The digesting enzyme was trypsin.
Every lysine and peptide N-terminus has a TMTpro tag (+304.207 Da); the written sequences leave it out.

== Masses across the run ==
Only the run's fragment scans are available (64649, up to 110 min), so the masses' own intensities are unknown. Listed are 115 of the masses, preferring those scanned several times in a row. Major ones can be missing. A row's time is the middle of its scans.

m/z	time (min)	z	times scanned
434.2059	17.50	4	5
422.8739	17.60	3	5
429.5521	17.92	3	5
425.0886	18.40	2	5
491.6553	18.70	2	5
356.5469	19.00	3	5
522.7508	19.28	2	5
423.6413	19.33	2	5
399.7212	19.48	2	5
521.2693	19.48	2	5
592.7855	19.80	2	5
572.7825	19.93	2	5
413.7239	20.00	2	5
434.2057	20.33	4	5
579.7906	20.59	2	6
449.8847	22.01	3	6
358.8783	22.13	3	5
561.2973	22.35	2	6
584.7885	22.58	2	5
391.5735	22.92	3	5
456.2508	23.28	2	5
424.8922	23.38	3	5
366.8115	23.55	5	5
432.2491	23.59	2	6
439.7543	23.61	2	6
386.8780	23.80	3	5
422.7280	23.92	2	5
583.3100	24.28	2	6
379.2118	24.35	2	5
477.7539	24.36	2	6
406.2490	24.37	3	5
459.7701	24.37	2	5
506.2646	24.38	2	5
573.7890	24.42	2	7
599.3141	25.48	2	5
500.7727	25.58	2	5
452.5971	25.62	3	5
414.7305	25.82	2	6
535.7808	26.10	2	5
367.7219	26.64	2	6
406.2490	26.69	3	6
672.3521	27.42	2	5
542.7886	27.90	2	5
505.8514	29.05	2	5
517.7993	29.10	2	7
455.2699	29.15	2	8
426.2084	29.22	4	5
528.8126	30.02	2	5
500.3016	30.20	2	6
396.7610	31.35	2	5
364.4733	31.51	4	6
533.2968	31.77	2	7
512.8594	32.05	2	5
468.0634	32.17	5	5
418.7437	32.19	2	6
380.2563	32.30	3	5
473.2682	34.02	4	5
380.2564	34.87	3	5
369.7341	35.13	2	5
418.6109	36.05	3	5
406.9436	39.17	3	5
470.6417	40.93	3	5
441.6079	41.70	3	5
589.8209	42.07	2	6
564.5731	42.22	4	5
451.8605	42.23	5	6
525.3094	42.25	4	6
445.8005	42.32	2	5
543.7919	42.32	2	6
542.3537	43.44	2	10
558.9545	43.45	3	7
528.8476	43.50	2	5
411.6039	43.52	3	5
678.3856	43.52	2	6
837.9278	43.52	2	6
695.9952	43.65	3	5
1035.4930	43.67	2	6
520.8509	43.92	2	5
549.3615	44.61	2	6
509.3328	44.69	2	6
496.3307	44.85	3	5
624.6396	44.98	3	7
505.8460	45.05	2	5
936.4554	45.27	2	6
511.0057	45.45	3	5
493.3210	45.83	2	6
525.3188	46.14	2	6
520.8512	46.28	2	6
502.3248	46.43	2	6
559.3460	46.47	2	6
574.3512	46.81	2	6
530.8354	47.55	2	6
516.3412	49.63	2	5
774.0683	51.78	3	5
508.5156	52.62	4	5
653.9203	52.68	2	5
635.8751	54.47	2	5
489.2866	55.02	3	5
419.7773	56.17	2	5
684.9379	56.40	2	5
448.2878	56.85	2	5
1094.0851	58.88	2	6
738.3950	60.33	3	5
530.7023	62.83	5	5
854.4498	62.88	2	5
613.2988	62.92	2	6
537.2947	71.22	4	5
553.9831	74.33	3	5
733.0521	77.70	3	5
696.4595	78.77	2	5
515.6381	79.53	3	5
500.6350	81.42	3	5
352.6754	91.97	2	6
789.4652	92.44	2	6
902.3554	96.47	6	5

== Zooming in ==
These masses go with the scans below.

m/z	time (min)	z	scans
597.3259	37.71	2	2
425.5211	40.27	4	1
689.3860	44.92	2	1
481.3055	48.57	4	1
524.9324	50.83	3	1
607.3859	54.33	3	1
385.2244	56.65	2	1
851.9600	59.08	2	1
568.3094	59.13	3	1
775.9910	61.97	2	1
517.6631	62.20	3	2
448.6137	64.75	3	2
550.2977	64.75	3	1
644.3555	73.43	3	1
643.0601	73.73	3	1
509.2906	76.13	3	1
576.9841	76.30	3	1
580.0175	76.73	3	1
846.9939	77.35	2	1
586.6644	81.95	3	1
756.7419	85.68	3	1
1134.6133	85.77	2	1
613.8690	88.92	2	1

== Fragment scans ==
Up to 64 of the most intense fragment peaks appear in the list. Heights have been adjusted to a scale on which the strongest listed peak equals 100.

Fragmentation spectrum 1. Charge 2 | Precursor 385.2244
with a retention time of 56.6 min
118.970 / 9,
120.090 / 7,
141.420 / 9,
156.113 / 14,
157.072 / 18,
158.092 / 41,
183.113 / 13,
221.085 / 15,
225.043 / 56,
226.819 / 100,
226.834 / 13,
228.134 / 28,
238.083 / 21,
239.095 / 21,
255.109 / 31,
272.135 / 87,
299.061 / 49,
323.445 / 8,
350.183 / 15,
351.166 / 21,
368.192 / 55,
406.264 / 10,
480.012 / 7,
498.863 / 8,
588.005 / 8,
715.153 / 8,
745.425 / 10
Ion assignments: -
Candidate peptides: no confident match

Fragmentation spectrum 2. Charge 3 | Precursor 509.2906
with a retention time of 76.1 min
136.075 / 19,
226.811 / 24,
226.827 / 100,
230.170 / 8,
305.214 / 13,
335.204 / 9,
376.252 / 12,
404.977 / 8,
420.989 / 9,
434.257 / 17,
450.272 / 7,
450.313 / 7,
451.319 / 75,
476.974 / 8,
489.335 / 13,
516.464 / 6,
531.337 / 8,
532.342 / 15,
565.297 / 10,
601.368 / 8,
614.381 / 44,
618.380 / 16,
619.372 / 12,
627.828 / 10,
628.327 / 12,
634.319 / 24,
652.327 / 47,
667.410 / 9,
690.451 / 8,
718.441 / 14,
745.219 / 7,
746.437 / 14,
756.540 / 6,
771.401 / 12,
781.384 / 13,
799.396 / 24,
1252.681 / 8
Ion assignments: 451.319 y1; 652.327 b3; 614.381 y2; 799.396 b4; 634.319 b3-H2O; 136.075 imm. Y; 434.257 b1; 305.214 intact tag; 781.384 b4-H2O; 771.401 a4; 565.297 b2
Candidate peptides:
1. EMSFLYK	99%

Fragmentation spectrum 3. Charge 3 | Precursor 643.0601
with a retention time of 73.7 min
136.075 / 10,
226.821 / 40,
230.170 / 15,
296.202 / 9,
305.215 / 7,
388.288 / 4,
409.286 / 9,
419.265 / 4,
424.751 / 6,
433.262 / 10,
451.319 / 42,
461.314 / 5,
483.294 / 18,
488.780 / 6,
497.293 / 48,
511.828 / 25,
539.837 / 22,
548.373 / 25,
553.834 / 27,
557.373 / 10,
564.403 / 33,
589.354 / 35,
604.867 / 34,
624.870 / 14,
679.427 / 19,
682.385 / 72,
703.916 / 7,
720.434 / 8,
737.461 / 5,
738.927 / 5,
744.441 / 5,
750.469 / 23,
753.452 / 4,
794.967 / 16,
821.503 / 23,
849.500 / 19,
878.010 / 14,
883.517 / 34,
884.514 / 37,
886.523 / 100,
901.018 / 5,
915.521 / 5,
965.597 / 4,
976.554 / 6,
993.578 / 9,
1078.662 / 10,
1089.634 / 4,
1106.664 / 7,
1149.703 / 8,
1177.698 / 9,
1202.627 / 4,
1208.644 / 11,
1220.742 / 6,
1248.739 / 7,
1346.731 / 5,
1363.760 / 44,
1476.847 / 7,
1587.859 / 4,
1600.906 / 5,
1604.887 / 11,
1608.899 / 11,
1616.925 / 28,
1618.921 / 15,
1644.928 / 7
Ion assignments: 682.385 b9++; 497.293 b5++; 1363.760 b9; 451.319 y1; 589.354 b7++; 564.403 y2; 553.834 b6++; 750.469 y4; 821.503 y5; 679.427 y3; 624.870 b8++; 1078.662 a6; 433.262 b4++; 557.373 b2-NH3; 136.075 imm. Y; 993.578 b5; 1177.698 b7; 720.434 b3-NH3; 1149.703 a7; 1476.847 b10; 1248.739 b8; 305.215 intact tag; 1106.664 b6; 488.780 b5-NH3++; 976.554 b5-NH3; 424.751 b4-NH3++; 1220.742 a8; 461.314 b1; 1346.731 b9-NH3; 737.461 b3; 738.927 b10++; 1089.634 b6-NH3
Candidate peptides:
1. RLYQQLAADLK	99%

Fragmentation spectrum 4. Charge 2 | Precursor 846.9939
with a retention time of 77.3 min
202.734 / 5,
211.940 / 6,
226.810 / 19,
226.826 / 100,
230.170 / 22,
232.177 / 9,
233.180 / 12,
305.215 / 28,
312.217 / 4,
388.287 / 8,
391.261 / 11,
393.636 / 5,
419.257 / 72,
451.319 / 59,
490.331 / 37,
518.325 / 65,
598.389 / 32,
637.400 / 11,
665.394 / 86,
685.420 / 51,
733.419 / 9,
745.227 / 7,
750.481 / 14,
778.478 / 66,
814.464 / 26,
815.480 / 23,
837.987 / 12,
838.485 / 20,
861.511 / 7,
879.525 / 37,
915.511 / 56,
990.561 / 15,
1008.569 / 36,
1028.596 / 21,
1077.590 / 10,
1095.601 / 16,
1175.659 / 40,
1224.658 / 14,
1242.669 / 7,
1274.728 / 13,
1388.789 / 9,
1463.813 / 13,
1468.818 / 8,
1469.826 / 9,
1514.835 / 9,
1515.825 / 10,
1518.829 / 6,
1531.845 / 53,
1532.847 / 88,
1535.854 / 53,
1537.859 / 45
Ion assignments: 665.394 b3; 419.257 b1; 778.478 b4; 518.325 b2; 451.319 y1; 915.511 y5; 685.420 y3; 1175.659 y7; 490.331 a2; 879.525 b5; 1008.569 b6; 598.389 y2; 305.215 intact tag; 814.464 y4; 1028.596 y6; 838.485 parent-NH3++; 1095.601 b7; 990.561 b6-H2O; 750.481 a4; 1224.658 b8-H2O; 1274.728 y8; 837.987 parent-H2O++; 637.400 a3; 391.261 a1; 1077.590 b7-H2O; 861.511 b5-H2O; 1242.669 b8
Candidate peptides:
1. NVFITESFK	99%

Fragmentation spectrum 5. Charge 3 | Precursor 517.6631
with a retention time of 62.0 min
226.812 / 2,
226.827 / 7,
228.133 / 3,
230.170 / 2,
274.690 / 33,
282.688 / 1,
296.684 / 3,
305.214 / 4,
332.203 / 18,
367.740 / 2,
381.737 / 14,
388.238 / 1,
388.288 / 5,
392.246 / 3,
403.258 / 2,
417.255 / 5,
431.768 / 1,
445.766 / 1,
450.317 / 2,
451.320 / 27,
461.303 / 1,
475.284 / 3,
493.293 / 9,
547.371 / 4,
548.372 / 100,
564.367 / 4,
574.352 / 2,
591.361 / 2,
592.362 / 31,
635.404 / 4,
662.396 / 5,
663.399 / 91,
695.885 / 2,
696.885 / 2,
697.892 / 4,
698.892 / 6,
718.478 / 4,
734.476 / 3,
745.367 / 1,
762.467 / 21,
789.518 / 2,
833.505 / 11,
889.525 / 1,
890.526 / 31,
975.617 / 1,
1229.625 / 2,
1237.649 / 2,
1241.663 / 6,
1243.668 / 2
Ion assignments: 548.372 y2; 663.399 b4; 274.690 y2++; 592.362 b3; 890.526 b7; 451.320 y1; 762.467 b5; 833.505 b6; 493.293 b2; 718.478 y4; 635.404 a4; 564.367 a3; 305.214 intact tag; 228.133 internal VAG; 392.246 b1; 734.476 a5; 475.284 b2-H2O; 574.352 b3-H2O; 789.518 y5
Candidate peptides:
1. STVAVAGLPK	99%

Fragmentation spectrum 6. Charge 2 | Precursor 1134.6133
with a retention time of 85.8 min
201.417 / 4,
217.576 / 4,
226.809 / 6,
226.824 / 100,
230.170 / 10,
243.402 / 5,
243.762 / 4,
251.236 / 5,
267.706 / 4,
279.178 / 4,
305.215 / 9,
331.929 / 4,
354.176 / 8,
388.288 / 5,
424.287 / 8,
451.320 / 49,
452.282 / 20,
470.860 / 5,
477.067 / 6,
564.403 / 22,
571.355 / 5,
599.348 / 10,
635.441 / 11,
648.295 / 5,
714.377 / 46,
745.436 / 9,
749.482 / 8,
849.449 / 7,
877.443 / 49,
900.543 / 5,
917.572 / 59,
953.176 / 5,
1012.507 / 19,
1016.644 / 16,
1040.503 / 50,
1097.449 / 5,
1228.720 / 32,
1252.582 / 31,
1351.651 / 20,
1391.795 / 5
Ion assignments: 917.572 y6; 1040.503 b5; 451.320 y1; 877.443 b4; 714.377 b3; 1228.720 y9; 1252.582 b7; 564.403 y2; 1351.651 b8; 452.282 b1; 1012.507 a5; 1016.644 y7; 635.441 y3; 599.348 b2; 305.215 intact tag; 749.482 y4; 354.176 internal PANA; 424.287 a1; 849.449 a4; 900.543 y6-NH3; 571.355 a2; 1391.795 y10
Candidate peptides:
1. FFDYYPDVPANAIK	99%

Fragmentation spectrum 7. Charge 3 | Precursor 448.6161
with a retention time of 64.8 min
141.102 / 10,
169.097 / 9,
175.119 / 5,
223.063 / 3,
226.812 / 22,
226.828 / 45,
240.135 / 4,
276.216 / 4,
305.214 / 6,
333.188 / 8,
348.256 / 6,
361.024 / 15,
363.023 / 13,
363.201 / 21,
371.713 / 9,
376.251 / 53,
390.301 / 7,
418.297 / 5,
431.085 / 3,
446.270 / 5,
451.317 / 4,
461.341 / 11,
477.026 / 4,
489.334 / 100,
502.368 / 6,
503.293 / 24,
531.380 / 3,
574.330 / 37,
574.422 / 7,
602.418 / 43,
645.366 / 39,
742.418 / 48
Ion assignments: 489.334 b2; 376.251 b1; 742.418 y8; 602.418 b3; 645.366 y7; 574.330 y6; 503.293 y5; 363.201 y8-NH3++; 461.341 a2; 141.102 internal PA-CO; 371.713 y8++; 169.097 internal PA; 333.188 y3; 574.422 a3; 305.214 intact tag; 348.256 a1; 175.119 y1; 446.270 y4; 240.135 internal PAA
Candidate peptides:
1. AIIPAAGLGTR	99%

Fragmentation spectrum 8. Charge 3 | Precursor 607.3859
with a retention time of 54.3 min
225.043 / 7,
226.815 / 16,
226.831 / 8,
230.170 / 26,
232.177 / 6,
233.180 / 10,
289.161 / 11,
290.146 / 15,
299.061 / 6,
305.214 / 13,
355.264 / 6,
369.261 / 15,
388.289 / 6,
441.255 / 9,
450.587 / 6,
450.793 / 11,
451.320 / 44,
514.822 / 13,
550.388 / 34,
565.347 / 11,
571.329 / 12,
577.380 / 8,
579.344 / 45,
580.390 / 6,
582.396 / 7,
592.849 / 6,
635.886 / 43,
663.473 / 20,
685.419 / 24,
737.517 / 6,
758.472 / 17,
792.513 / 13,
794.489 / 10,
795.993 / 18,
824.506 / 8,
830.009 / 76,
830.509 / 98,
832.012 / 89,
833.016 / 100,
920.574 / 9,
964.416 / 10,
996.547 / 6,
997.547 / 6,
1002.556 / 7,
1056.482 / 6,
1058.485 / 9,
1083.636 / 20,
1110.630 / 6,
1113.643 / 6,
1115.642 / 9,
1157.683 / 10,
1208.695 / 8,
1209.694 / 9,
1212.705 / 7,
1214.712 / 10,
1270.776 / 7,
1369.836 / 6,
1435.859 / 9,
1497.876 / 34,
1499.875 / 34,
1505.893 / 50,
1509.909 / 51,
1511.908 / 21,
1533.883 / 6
Ion assignments: 579.344 b4++; 451.320 y1; 635.886 b5++; 550.388 y2; 685.419 b6++; 1083.636 y6; 663.473 y3; 369.261 b1++; 305.214 intact tag; 514.822 b3++; 792.513 y4; 450.793 b2++; 1157.683 b4; 920.574 y5; 1270.776 b5; 737.517 b1; 1369.836 b6
Candidate peptides:
1. KYQEIVK	99%

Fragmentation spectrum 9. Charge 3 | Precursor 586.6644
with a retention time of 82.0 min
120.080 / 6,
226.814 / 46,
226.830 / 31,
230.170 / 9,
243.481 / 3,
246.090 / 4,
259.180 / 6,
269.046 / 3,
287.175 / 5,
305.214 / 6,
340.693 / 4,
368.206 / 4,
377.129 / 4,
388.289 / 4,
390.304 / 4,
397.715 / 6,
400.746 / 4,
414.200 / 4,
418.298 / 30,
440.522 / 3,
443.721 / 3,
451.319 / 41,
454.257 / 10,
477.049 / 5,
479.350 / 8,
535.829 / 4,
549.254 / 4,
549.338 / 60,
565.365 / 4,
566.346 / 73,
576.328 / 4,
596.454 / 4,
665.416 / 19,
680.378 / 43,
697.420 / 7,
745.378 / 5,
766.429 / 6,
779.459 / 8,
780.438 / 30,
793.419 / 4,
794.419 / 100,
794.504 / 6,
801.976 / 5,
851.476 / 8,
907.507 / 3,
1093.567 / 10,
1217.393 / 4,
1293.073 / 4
Ion assignments: 794.419 b4; 566.346 y2; 549.338 b2; 680.378 b3; 451.319 y1; 780.438 y4; 418.298 b1; 665.416 y3; 1093.567 b7; 851.476 y5; 766.429 a4; 305.214 intact tag; 390.304 a1; 246.090 internal MN; 377.129 internal MMN; 414.200 internal NLAD; 907.507 b5
Candidate peptides:
1. LMMNLADVDK	99%

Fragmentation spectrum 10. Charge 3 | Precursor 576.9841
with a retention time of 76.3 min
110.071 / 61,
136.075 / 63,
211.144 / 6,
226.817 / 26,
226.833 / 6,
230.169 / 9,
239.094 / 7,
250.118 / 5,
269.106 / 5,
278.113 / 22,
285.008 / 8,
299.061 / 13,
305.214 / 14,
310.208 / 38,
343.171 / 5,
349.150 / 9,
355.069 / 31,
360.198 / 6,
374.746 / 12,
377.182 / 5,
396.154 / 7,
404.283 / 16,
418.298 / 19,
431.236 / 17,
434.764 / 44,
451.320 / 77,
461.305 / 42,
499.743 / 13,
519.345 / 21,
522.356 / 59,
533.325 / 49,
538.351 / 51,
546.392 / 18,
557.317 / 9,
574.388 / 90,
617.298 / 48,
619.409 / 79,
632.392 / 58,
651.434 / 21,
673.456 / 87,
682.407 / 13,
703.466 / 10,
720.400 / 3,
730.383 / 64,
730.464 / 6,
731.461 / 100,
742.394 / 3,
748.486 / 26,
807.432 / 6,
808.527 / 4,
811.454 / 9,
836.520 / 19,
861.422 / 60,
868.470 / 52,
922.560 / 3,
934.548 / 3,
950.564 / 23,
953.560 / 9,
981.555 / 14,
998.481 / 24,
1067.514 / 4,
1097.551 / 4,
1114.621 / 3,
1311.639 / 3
Ion assignments: 731.461 b4; 730.383 y8; 110.071 imm. H; 861.422 y9; 632.392 b3; 533.325 b2; 617.298 y7; 434.764 b5++; 998.481 y10; 418.298 b1; 431.236 y5; 305.214 intact tag; 981.555 b6-H2O; 499.743 y10++; 703.466 a4; 360.198 y4; 343.171 y4-NH3; 1097.551 y11; 742.394 b12++; 1311.639 y13
Candidate peptides:
1. LDVVHMLGEAGGAR	99%
Probably mixed in: VGIVYNYANASDLPAK (4+), giving 451.320 y1; 461.305 b2; 522.356 y2; 574.388 b3; 619.409 y3; 673.456 b4; 836.520 b5; 934.548 y6; 950.564 b6

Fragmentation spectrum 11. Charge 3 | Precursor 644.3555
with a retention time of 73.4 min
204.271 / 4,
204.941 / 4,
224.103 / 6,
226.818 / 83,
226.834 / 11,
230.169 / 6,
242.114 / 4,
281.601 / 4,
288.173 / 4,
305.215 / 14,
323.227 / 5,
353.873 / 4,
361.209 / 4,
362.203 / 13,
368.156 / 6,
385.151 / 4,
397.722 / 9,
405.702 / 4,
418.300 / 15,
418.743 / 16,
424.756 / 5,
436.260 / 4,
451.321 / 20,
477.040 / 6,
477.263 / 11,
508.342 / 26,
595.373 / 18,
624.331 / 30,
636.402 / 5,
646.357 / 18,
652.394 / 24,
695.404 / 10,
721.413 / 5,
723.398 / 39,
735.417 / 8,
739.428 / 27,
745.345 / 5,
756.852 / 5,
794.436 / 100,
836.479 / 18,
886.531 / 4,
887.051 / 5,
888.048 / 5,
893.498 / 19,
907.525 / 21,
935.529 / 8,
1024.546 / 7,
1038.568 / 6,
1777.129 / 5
Ion assignments: 794.436 b5; 723.398 b4; 624.331 b3; 739.428 y5; 508.342 y2; 652.394 y4; 907.525 b6; 451.321 y1; 893.498 y7; 836.479 y6; 595.373 y3; 418.743 y6++; 305.215 intact tag; 477.263 b2; 695.404 a4; 1024.546 y8; 1038.568 b7; 224.103 internal GPS-H2O; 721.413 y5-H2O; 361.209 y5-H2O++; 242.114 internal GPS
Candidate peptides:
1. GDFVAIMGPSGSGK	99%

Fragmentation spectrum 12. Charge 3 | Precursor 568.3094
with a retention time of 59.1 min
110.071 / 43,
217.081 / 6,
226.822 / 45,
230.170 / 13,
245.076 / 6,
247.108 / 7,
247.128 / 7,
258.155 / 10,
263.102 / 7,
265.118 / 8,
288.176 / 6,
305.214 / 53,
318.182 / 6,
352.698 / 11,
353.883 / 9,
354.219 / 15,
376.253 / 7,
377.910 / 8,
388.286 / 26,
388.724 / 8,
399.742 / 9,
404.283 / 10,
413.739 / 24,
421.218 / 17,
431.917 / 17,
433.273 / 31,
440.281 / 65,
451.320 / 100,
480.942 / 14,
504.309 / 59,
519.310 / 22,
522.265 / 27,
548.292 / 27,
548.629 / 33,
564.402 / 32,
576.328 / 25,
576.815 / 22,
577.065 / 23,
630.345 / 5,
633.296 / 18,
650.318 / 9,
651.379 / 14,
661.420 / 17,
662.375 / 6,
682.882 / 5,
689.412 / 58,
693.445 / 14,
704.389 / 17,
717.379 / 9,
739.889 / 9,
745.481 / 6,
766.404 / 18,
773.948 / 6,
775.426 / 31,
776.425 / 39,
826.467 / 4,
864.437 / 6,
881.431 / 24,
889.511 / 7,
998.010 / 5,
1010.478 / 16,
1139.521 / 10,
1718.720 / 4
Ion assignments: 451.320 y1; 504.309 b2; 305.214 intact tag; 564.402 y2; 433.273 b1; 881.431 b5; 766.404 b4; 1010.478 b6; 693.445 y3; 651.379 b3; 1139.521 b7
Candidate peptides:
1. QAFDDEELK	99%

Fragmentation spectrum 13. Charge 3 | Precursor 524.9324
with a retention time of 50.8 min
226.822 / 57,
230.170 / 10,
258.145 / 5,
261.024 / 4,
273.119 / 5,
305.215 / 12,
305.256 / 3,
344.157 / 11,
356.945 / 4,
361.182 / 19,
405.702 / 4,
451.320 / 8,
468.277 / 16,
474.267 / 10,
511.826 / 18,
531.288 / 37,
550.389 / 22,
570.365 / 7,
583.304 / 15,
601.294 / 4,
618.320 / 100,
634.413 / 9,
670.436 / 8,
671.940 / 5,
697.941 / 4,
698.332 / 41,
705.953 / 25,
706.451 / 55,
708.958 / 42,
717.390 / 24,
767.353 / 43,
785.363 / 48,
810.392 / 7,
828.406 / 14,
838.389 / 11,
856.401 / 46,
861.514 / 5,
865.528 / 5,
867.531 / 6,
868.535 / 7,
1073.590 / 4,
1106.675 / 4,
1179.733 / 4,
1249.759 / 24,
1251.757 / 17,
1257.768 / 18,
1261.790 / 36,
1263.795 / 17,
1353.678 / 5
Ion assignments: 618.320 y6; 785.363 b4; 856.401 b5; 767.353 b4-H2O; 698.332 b3; 531.288 y5; 717.390 y7; 361.182 y3; 468.277 b1; 583.304 b2; 828.406 a5; 305.215 intact tag; 838.389 b5-H2O; 344.157 y3-NH3; 474.267 y4; 258.145 internal SAV; 273.119 y2-NH3; 601.294 y6-NH3
Candidate peptides:
1. YDDSAVSGIADR	99%

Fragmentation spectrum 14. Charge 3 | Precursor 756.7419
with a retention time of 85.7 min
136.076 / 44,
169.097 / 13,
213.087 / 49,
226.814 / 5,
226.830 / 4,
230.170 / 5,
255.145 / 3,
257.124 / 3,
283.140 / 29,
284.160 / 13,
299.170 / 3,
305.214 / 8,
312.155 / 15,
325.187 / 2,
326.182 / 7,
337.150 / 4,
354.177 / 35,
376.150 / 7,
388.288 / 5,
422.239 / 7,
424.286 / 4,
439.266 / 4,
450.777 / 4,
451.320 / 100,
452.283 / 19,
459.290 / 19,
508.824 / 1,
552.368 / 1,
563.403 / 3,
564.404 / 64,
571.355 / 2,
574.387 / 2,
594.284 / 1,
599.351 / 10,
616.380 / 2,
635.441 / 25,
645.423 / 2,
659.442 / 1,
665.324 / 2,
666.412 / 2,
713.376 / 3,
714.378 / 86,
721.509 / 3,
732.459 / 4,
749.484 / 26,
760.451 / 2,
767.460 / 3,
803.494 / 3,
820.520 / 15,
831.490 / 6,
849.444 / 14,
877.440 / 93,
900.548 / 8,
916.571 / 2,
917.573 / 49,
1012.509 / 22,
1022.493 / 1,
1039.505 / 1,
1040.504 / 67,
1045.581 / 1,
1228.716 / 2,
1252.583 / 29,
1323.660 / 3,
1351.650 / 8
The same neutral mass as scan 6, at another charge and at about the same time. The peaks in common include that scan's b7, b8, y1, y2, y3, y4, y6 and y9.
Ion assignments: 451.320 y1; 877.440 b4; 714.378 b3; 1040.504 b5; 564.404 y2; 917.573 y6; 213.087 internal PD; 136.076 imm. Y; 354.177 internal PANA; 1252.583 b7; 283.140 internal PAN; 749.484 y4; 635.441 y3; 1012.509 a5; 459.290 y6++; 452.283 b1; 312.155 internal PDV; 820.520 y5; 849.444 a4; 169.097 internal PA; 599.351 b2; 305.214 intact tag; 1351.650 b8; 900.548 y6-NH3; 376.150 internal YPD; 450.777 y6-NH3++; 424.286 a1; 732.459 y4-NH3; 1323.660 a8; 803.494 y5-NH3; 257.124 internal ANA; 299.170 internal NAI; 1228.716 y9; 571.355 a2; 508.824 y7++; 1022.493 b5-H2O; 594.284 internal PDVPAN
Candidate peptides:
1. FFDYYPDVPANAIK	99%

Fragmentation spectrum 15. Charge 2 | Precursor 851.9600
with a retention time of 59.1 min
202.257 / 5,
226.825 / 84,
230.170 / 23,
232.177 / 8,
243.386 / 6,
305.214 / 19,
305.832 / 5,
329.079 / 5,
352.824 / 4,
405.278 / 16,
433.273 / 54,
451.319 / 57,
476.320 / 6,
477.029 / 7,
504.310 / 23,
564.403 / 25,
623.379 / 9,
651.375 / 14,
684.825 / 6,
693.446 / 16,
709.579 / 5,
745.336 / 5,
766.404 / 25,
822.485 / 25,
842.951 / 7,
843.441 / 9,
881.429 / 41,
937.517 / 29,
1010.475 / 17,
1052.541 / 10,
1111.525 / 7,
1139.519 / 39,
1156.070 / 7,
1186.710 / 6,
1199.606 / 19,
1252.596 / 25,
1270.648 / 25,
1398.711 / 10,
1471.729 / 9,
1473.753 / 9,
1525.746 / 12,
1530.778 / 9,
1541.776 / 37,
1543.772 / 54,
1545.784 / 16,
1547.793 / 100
Same neutral mass as scan 12, at another charge and at about the same time. The peaks in common include that scan's b3, b4, b5, b6, b7, y1, y2 and y3.
Ion assignments: 451.319 y1; 433.273 b1; 881.429 b5; 1139.519 b7; 937.517 y5; 822.485 y4; 1252.596 b8; 1270.648 y8; 564.403 y2; 766.404 b4; 504.310 b2; 305.214 intact tag; 1199.606 y7; 1010.475 b6; 693.446 y3; 405.278 a1; 651.375 b3; 1052.541 y6; 843.441 parent-NH3++; 623.379 a3; 1111.525 a7; 842.951 parent-H2O++; 476.320 a2
Candidate peptides:
1. QAFDDEELK	99%

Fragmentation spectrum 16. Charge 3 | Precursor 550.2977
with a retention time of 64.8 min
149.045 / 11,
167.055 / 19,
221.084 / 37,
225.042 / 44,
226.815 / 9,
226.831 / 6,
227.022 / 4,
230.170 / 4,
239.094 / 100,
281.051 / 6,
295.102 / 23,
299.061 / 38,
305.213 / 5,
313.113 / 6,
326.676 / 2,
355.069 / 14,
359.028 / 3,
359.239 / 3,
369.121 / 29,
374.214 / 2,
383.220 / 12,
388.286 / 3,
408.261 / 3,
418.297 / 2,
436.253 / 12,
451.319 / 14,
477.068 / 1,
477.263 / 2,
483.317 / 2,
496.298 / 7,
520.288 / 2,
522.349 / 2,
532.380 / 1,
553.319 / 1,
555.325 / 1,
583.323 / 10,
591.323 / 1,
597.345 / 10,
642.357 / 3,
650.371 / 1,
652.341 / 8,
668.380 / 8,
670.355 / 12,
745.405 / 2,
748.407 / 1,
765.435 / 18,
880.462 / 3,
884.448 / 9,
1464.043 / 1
Ion assignments: 765.435 y7; 670.355 b3; 436.253 b1; 383.220 y7++; 583.323 b2; 597.345 y5; 884.448 b5; 668.380 y6; 652.341 b3-H2O; 496.298 y4; 305.213 intact tag; 359.239 y3; 880.462 y8; 642.357 a3; 408.261 a1; 374.214 y7-H2O++; 520.288 internal PATHL; 555.325 a2; 650.371 y6-H2O; 591.323 internal PATHLA; 748.407 y7-NH3
Candidate peptides:
1. MFSVDPATHLAR	99%

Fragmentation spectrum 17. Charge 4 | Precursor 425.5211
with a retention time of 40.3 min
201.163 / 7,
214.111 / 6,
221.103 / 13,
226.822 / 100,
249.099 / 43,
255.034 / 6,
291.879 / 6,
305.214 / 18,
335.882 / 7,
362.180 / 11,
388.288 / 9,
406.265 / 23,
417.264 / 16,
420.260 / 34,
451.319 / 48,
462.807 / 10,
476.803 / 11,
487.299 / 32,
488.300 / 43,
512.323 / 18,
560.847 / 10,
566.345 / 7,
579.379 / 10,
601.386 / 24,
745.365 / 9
Ion assignments: 451.319 y1; 420.260 b4++; 512.323 b6++; 305.214 intact tag; 476.803 b5++; 560.847 b7++; 579.379 y2
Candidate peptides:
1. RLQHIAPQK	99%

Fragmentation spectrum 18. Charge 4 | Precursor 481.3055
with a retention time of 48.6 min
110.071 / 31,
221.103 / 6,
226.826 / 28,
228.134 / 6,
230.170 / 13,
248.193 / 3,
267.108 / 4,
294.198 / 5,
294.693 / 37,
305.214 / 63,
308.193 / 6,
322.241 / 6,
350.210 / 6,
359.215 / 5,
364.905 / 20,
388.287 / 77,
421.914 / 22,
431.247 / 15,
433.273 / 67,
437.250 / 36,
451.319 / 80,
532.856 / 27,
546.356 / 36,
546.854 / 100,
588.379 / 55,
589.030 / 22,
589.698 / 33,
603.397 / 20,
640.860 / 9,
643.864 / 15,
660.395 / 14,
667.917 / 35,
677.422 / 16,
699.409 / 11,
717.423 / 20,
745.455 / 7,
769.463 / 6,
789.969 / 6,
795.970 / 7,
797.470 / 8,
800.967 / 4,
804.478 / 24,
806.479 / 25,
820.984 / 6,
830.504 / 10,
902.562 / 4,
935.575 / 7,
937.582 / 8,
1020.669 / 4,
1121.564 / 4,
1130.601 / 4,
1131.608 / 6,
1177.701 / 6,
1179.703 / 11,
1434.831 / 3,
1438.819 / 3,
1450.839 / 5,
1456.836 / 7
Ion assignments: 546.854 b4++; 451.319 y1; 433.273 b1; 305.214 intact tag; 588.379 y2; 294.693 y2++; 546.356 b2; 667.917 b6++; 110.071 imm. H; 717.423 y3; 603.397 b5++; 660.395 b3; 699.409 y3-H2O; 830.504 y4; 228.134 internal LN; 359.215 y3++; 267.108 internal Q(deam)H
Candidate peptides:
1. QLNKLQ(deam)HK	99%

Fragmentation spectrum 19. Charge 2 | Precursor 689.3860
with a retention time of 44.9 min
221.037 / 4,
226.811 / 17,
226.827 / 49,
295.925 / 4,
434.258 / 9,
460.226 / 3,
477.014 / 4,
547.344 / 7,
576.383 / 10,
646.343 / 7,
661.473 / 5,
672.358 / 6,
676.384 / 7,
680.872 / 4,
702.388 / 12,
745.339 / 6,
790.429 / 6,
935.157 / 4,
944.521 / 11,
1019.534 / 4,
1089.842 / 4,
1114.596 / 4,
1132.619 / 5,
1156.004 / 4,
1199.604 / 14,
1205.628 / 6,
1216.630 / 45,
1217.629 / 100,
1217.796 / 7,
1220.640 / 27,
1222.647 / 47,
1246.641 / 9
Ion assignments: 702.388 y6; 944.521 y8; 434.258 b1; 547.344 b2; 676.384 b3; 790.429 b4; 1132.619 b7; 1019.534 b6; 680.872 parent-NH3++
Candidate peptides:
1. ELENQTLAR	99%

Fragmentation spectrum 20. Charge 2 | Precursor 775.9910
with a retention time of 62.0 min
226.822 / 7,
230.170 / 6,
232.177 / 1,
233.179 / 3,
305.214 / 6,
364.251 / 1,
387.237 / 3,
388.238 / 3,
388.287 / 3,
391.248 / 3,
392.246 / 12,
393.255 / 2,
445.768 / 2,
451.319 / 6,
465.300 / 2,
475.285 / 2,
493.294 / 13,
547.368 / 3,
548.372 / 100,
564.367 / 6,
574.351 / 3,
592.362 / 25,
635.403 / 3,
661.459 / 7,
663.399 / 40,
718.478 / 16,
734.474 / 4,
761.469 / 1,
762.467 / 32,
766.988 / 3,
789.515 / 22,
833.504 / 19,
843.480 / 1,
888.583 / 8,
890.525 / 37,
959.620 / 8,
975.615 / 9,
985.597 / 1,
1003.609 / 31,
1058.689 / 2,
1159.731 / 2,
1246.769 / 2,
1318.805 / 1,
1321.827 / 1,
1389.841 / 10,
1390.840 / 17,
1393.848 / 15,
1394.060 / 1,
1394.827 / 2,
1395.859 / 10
Same neutral mass as scan 5, at another charge and at about the same time. The peaks in common include scan 5's b4, b5, b6, b7, y1, y2, y4 and y5.
Ion assignments: 548.372 y2; 663.399 b4; 890.525 b7; 762.467 b5; 1003.609 b8; 592.362 b3; 789.515 y5; 833.504 b6; 718.478 y4; 493.294 b2; 392.246 b1; 975.615 a8; 959.620 y7; 888.583 y6; 661.459 y3; 451.319 y1; 564.367 a3; 305.214 intact tag; 734.474 a5; 574.351 b3-H2O; 635.403 a4; 766.988 parent-H2O++; 1159.731 y9; 1058.689 y8; 475.285 b2-H2O; 465.300 a2; 364.251 a1; 985.597 b8-H2O
Candidate peptides:
1. STVAVAGLPK	99%

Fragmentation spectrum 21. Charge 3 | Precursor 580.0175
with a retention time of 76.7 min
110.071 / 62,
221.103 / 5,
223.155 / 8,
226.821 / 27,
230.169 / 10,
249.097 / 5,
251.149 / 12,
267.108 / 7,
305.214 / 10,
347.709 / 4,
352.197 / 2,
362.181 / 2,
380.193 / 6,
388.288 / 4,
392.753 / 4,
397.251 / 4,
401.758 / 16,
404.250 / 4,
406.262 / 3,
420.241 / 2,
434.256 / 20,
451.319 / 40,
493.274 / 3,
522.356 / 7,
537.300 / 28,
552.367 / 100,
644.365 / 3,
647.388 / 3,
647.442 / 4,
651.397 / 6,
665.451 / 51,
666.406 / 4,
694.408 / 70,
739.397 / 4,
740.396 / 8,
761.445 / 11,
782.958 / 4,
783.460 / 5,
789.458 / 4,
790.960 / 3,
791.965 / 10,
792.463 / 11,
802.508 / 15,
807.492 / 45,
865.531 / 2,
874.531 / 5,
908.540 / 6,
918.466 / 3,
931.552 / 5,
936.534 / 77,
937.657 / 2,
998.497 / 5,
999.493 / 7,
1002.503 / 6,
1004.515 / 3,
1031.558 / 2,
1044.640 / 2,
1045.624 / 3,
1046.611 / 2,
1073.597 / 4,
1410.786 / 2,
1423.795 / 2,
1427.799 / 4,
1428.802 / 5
Ion assignments: 552.367 y2; 936.534 b5; 694.408 b3; 110.071 imm. H; 665.451 y3; 807.492 b4; 451.319 y1; 537.300 b6++; 434.256 b1; 401.758 y4++; 802.508 y4; 251.149 internal HL; 305.214 intact tag; 223.155 internal HL-CO; 267.108 internal EH; 908.540 a5; 380.193 internal LEH; 931.552 y5; 249.097 internal EH-H2O; 647.442 y3-H2O; 392.753 y4-H2O++; 1073.597 b6; 644.365 b8++; 493.274 internal ILEH; 406.262 a1; 1044.640 y6; 362.181 internal LEH-H2O; 352.197 internal HLT
Candidate peptides:
1. EFILEHLTK	99%

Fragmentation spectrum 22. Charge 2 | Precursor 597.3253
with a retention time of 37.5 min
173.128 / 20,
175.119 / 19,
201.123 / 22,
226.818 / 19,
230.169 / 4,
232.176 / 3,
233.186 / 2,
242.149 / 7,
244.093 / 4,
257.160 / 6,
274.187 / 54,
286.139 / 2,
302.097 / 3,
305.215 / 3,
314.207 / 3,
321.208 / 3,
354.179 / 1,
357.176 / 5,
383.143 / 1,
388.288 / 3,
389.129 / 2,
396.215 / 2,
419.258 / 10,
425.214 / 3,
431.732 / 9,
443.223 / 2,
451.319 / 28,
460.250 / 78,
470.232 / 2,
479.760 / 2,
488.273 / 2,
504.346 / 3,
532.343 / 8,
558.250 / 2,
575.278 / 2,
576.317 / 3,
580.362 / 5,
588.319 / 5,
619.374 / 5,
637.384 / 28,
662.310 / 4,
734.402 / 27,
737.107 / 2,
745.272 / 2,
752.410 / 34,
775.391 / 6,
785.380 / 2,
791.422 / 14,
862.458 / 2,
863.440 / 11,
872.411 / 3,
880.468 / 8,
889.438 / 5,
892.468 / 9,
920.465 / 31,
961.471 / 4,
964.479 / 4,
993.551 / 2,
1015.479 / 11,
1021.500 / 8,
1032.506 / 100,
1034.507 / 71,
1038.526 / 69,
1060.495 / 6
Ion assignments: 460.250 y4; 274.187 y2; 920.465 b6; 734.402 b4; 175.119 y1; 791.422 b5; 419.258 b1; 892.468 a6; 532.343 b2; 257.160 y2-NH3; 775.391 y7; 588.319 parent-H2O++; 619.374 b3; 662.310 y6; 504.346 a2; 305.215 intact tag; 302.097 internal DGE; 558.250 y5-NH3; 389.129 internal SDGE; 443.223 y4-NH3; 286.139 internal GEV; 575.278 y5
Candidate peptides:
1. NLSDGEVR	99%

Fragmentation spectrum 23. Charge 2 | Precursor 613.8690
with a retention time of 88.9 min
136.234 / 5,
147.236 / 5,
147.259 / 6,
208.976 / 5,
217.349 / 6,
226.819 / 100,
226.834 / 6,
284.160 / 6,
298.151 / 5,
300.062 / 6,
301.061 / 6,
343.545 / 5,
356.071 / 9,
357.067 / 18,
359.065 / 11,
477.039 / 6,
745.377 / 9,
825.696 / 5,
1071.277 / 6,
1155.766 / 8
Ion assignments: -
Candidate peptides: unidentified

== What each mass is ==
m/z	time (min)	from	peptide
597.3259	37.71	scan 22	NLSDGEVR
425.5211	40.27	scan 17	RLQHIAPQK
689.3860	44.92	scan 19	ELENQTLAR
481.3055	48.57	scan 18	QLNKLQ(deam)HK
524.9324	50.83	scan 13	YDDSAVSGIADR
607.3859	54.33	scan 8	KYQEIVK
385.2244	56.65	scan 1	unknown
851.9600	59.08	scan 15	QAFDDEELK
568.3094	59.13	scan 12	QAFDDEELK
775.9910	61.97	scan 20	STVAVAGLPK
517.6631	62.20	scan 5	STVAVAGLPK
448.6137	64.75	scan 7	AIIPAAGLGTR
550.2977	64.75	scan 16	MFSVDPATHLAR
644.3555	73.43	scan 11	GDFVAIMGPSGSGK
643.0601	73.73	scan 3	RLYQQLAADLK
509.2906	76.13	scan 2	EMSFLYK
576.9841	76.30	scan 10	LDVVHMLGEAGGAR
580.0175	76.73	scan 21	EFILEHLTK
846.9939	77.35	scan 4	NVFITESFK
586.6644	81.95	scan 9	LMMNLADVDK
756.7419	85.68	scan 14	FFDYYPDVPANAIK
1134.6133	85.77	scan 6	FFDYYPDVPANAIK
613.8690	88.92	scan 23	unknown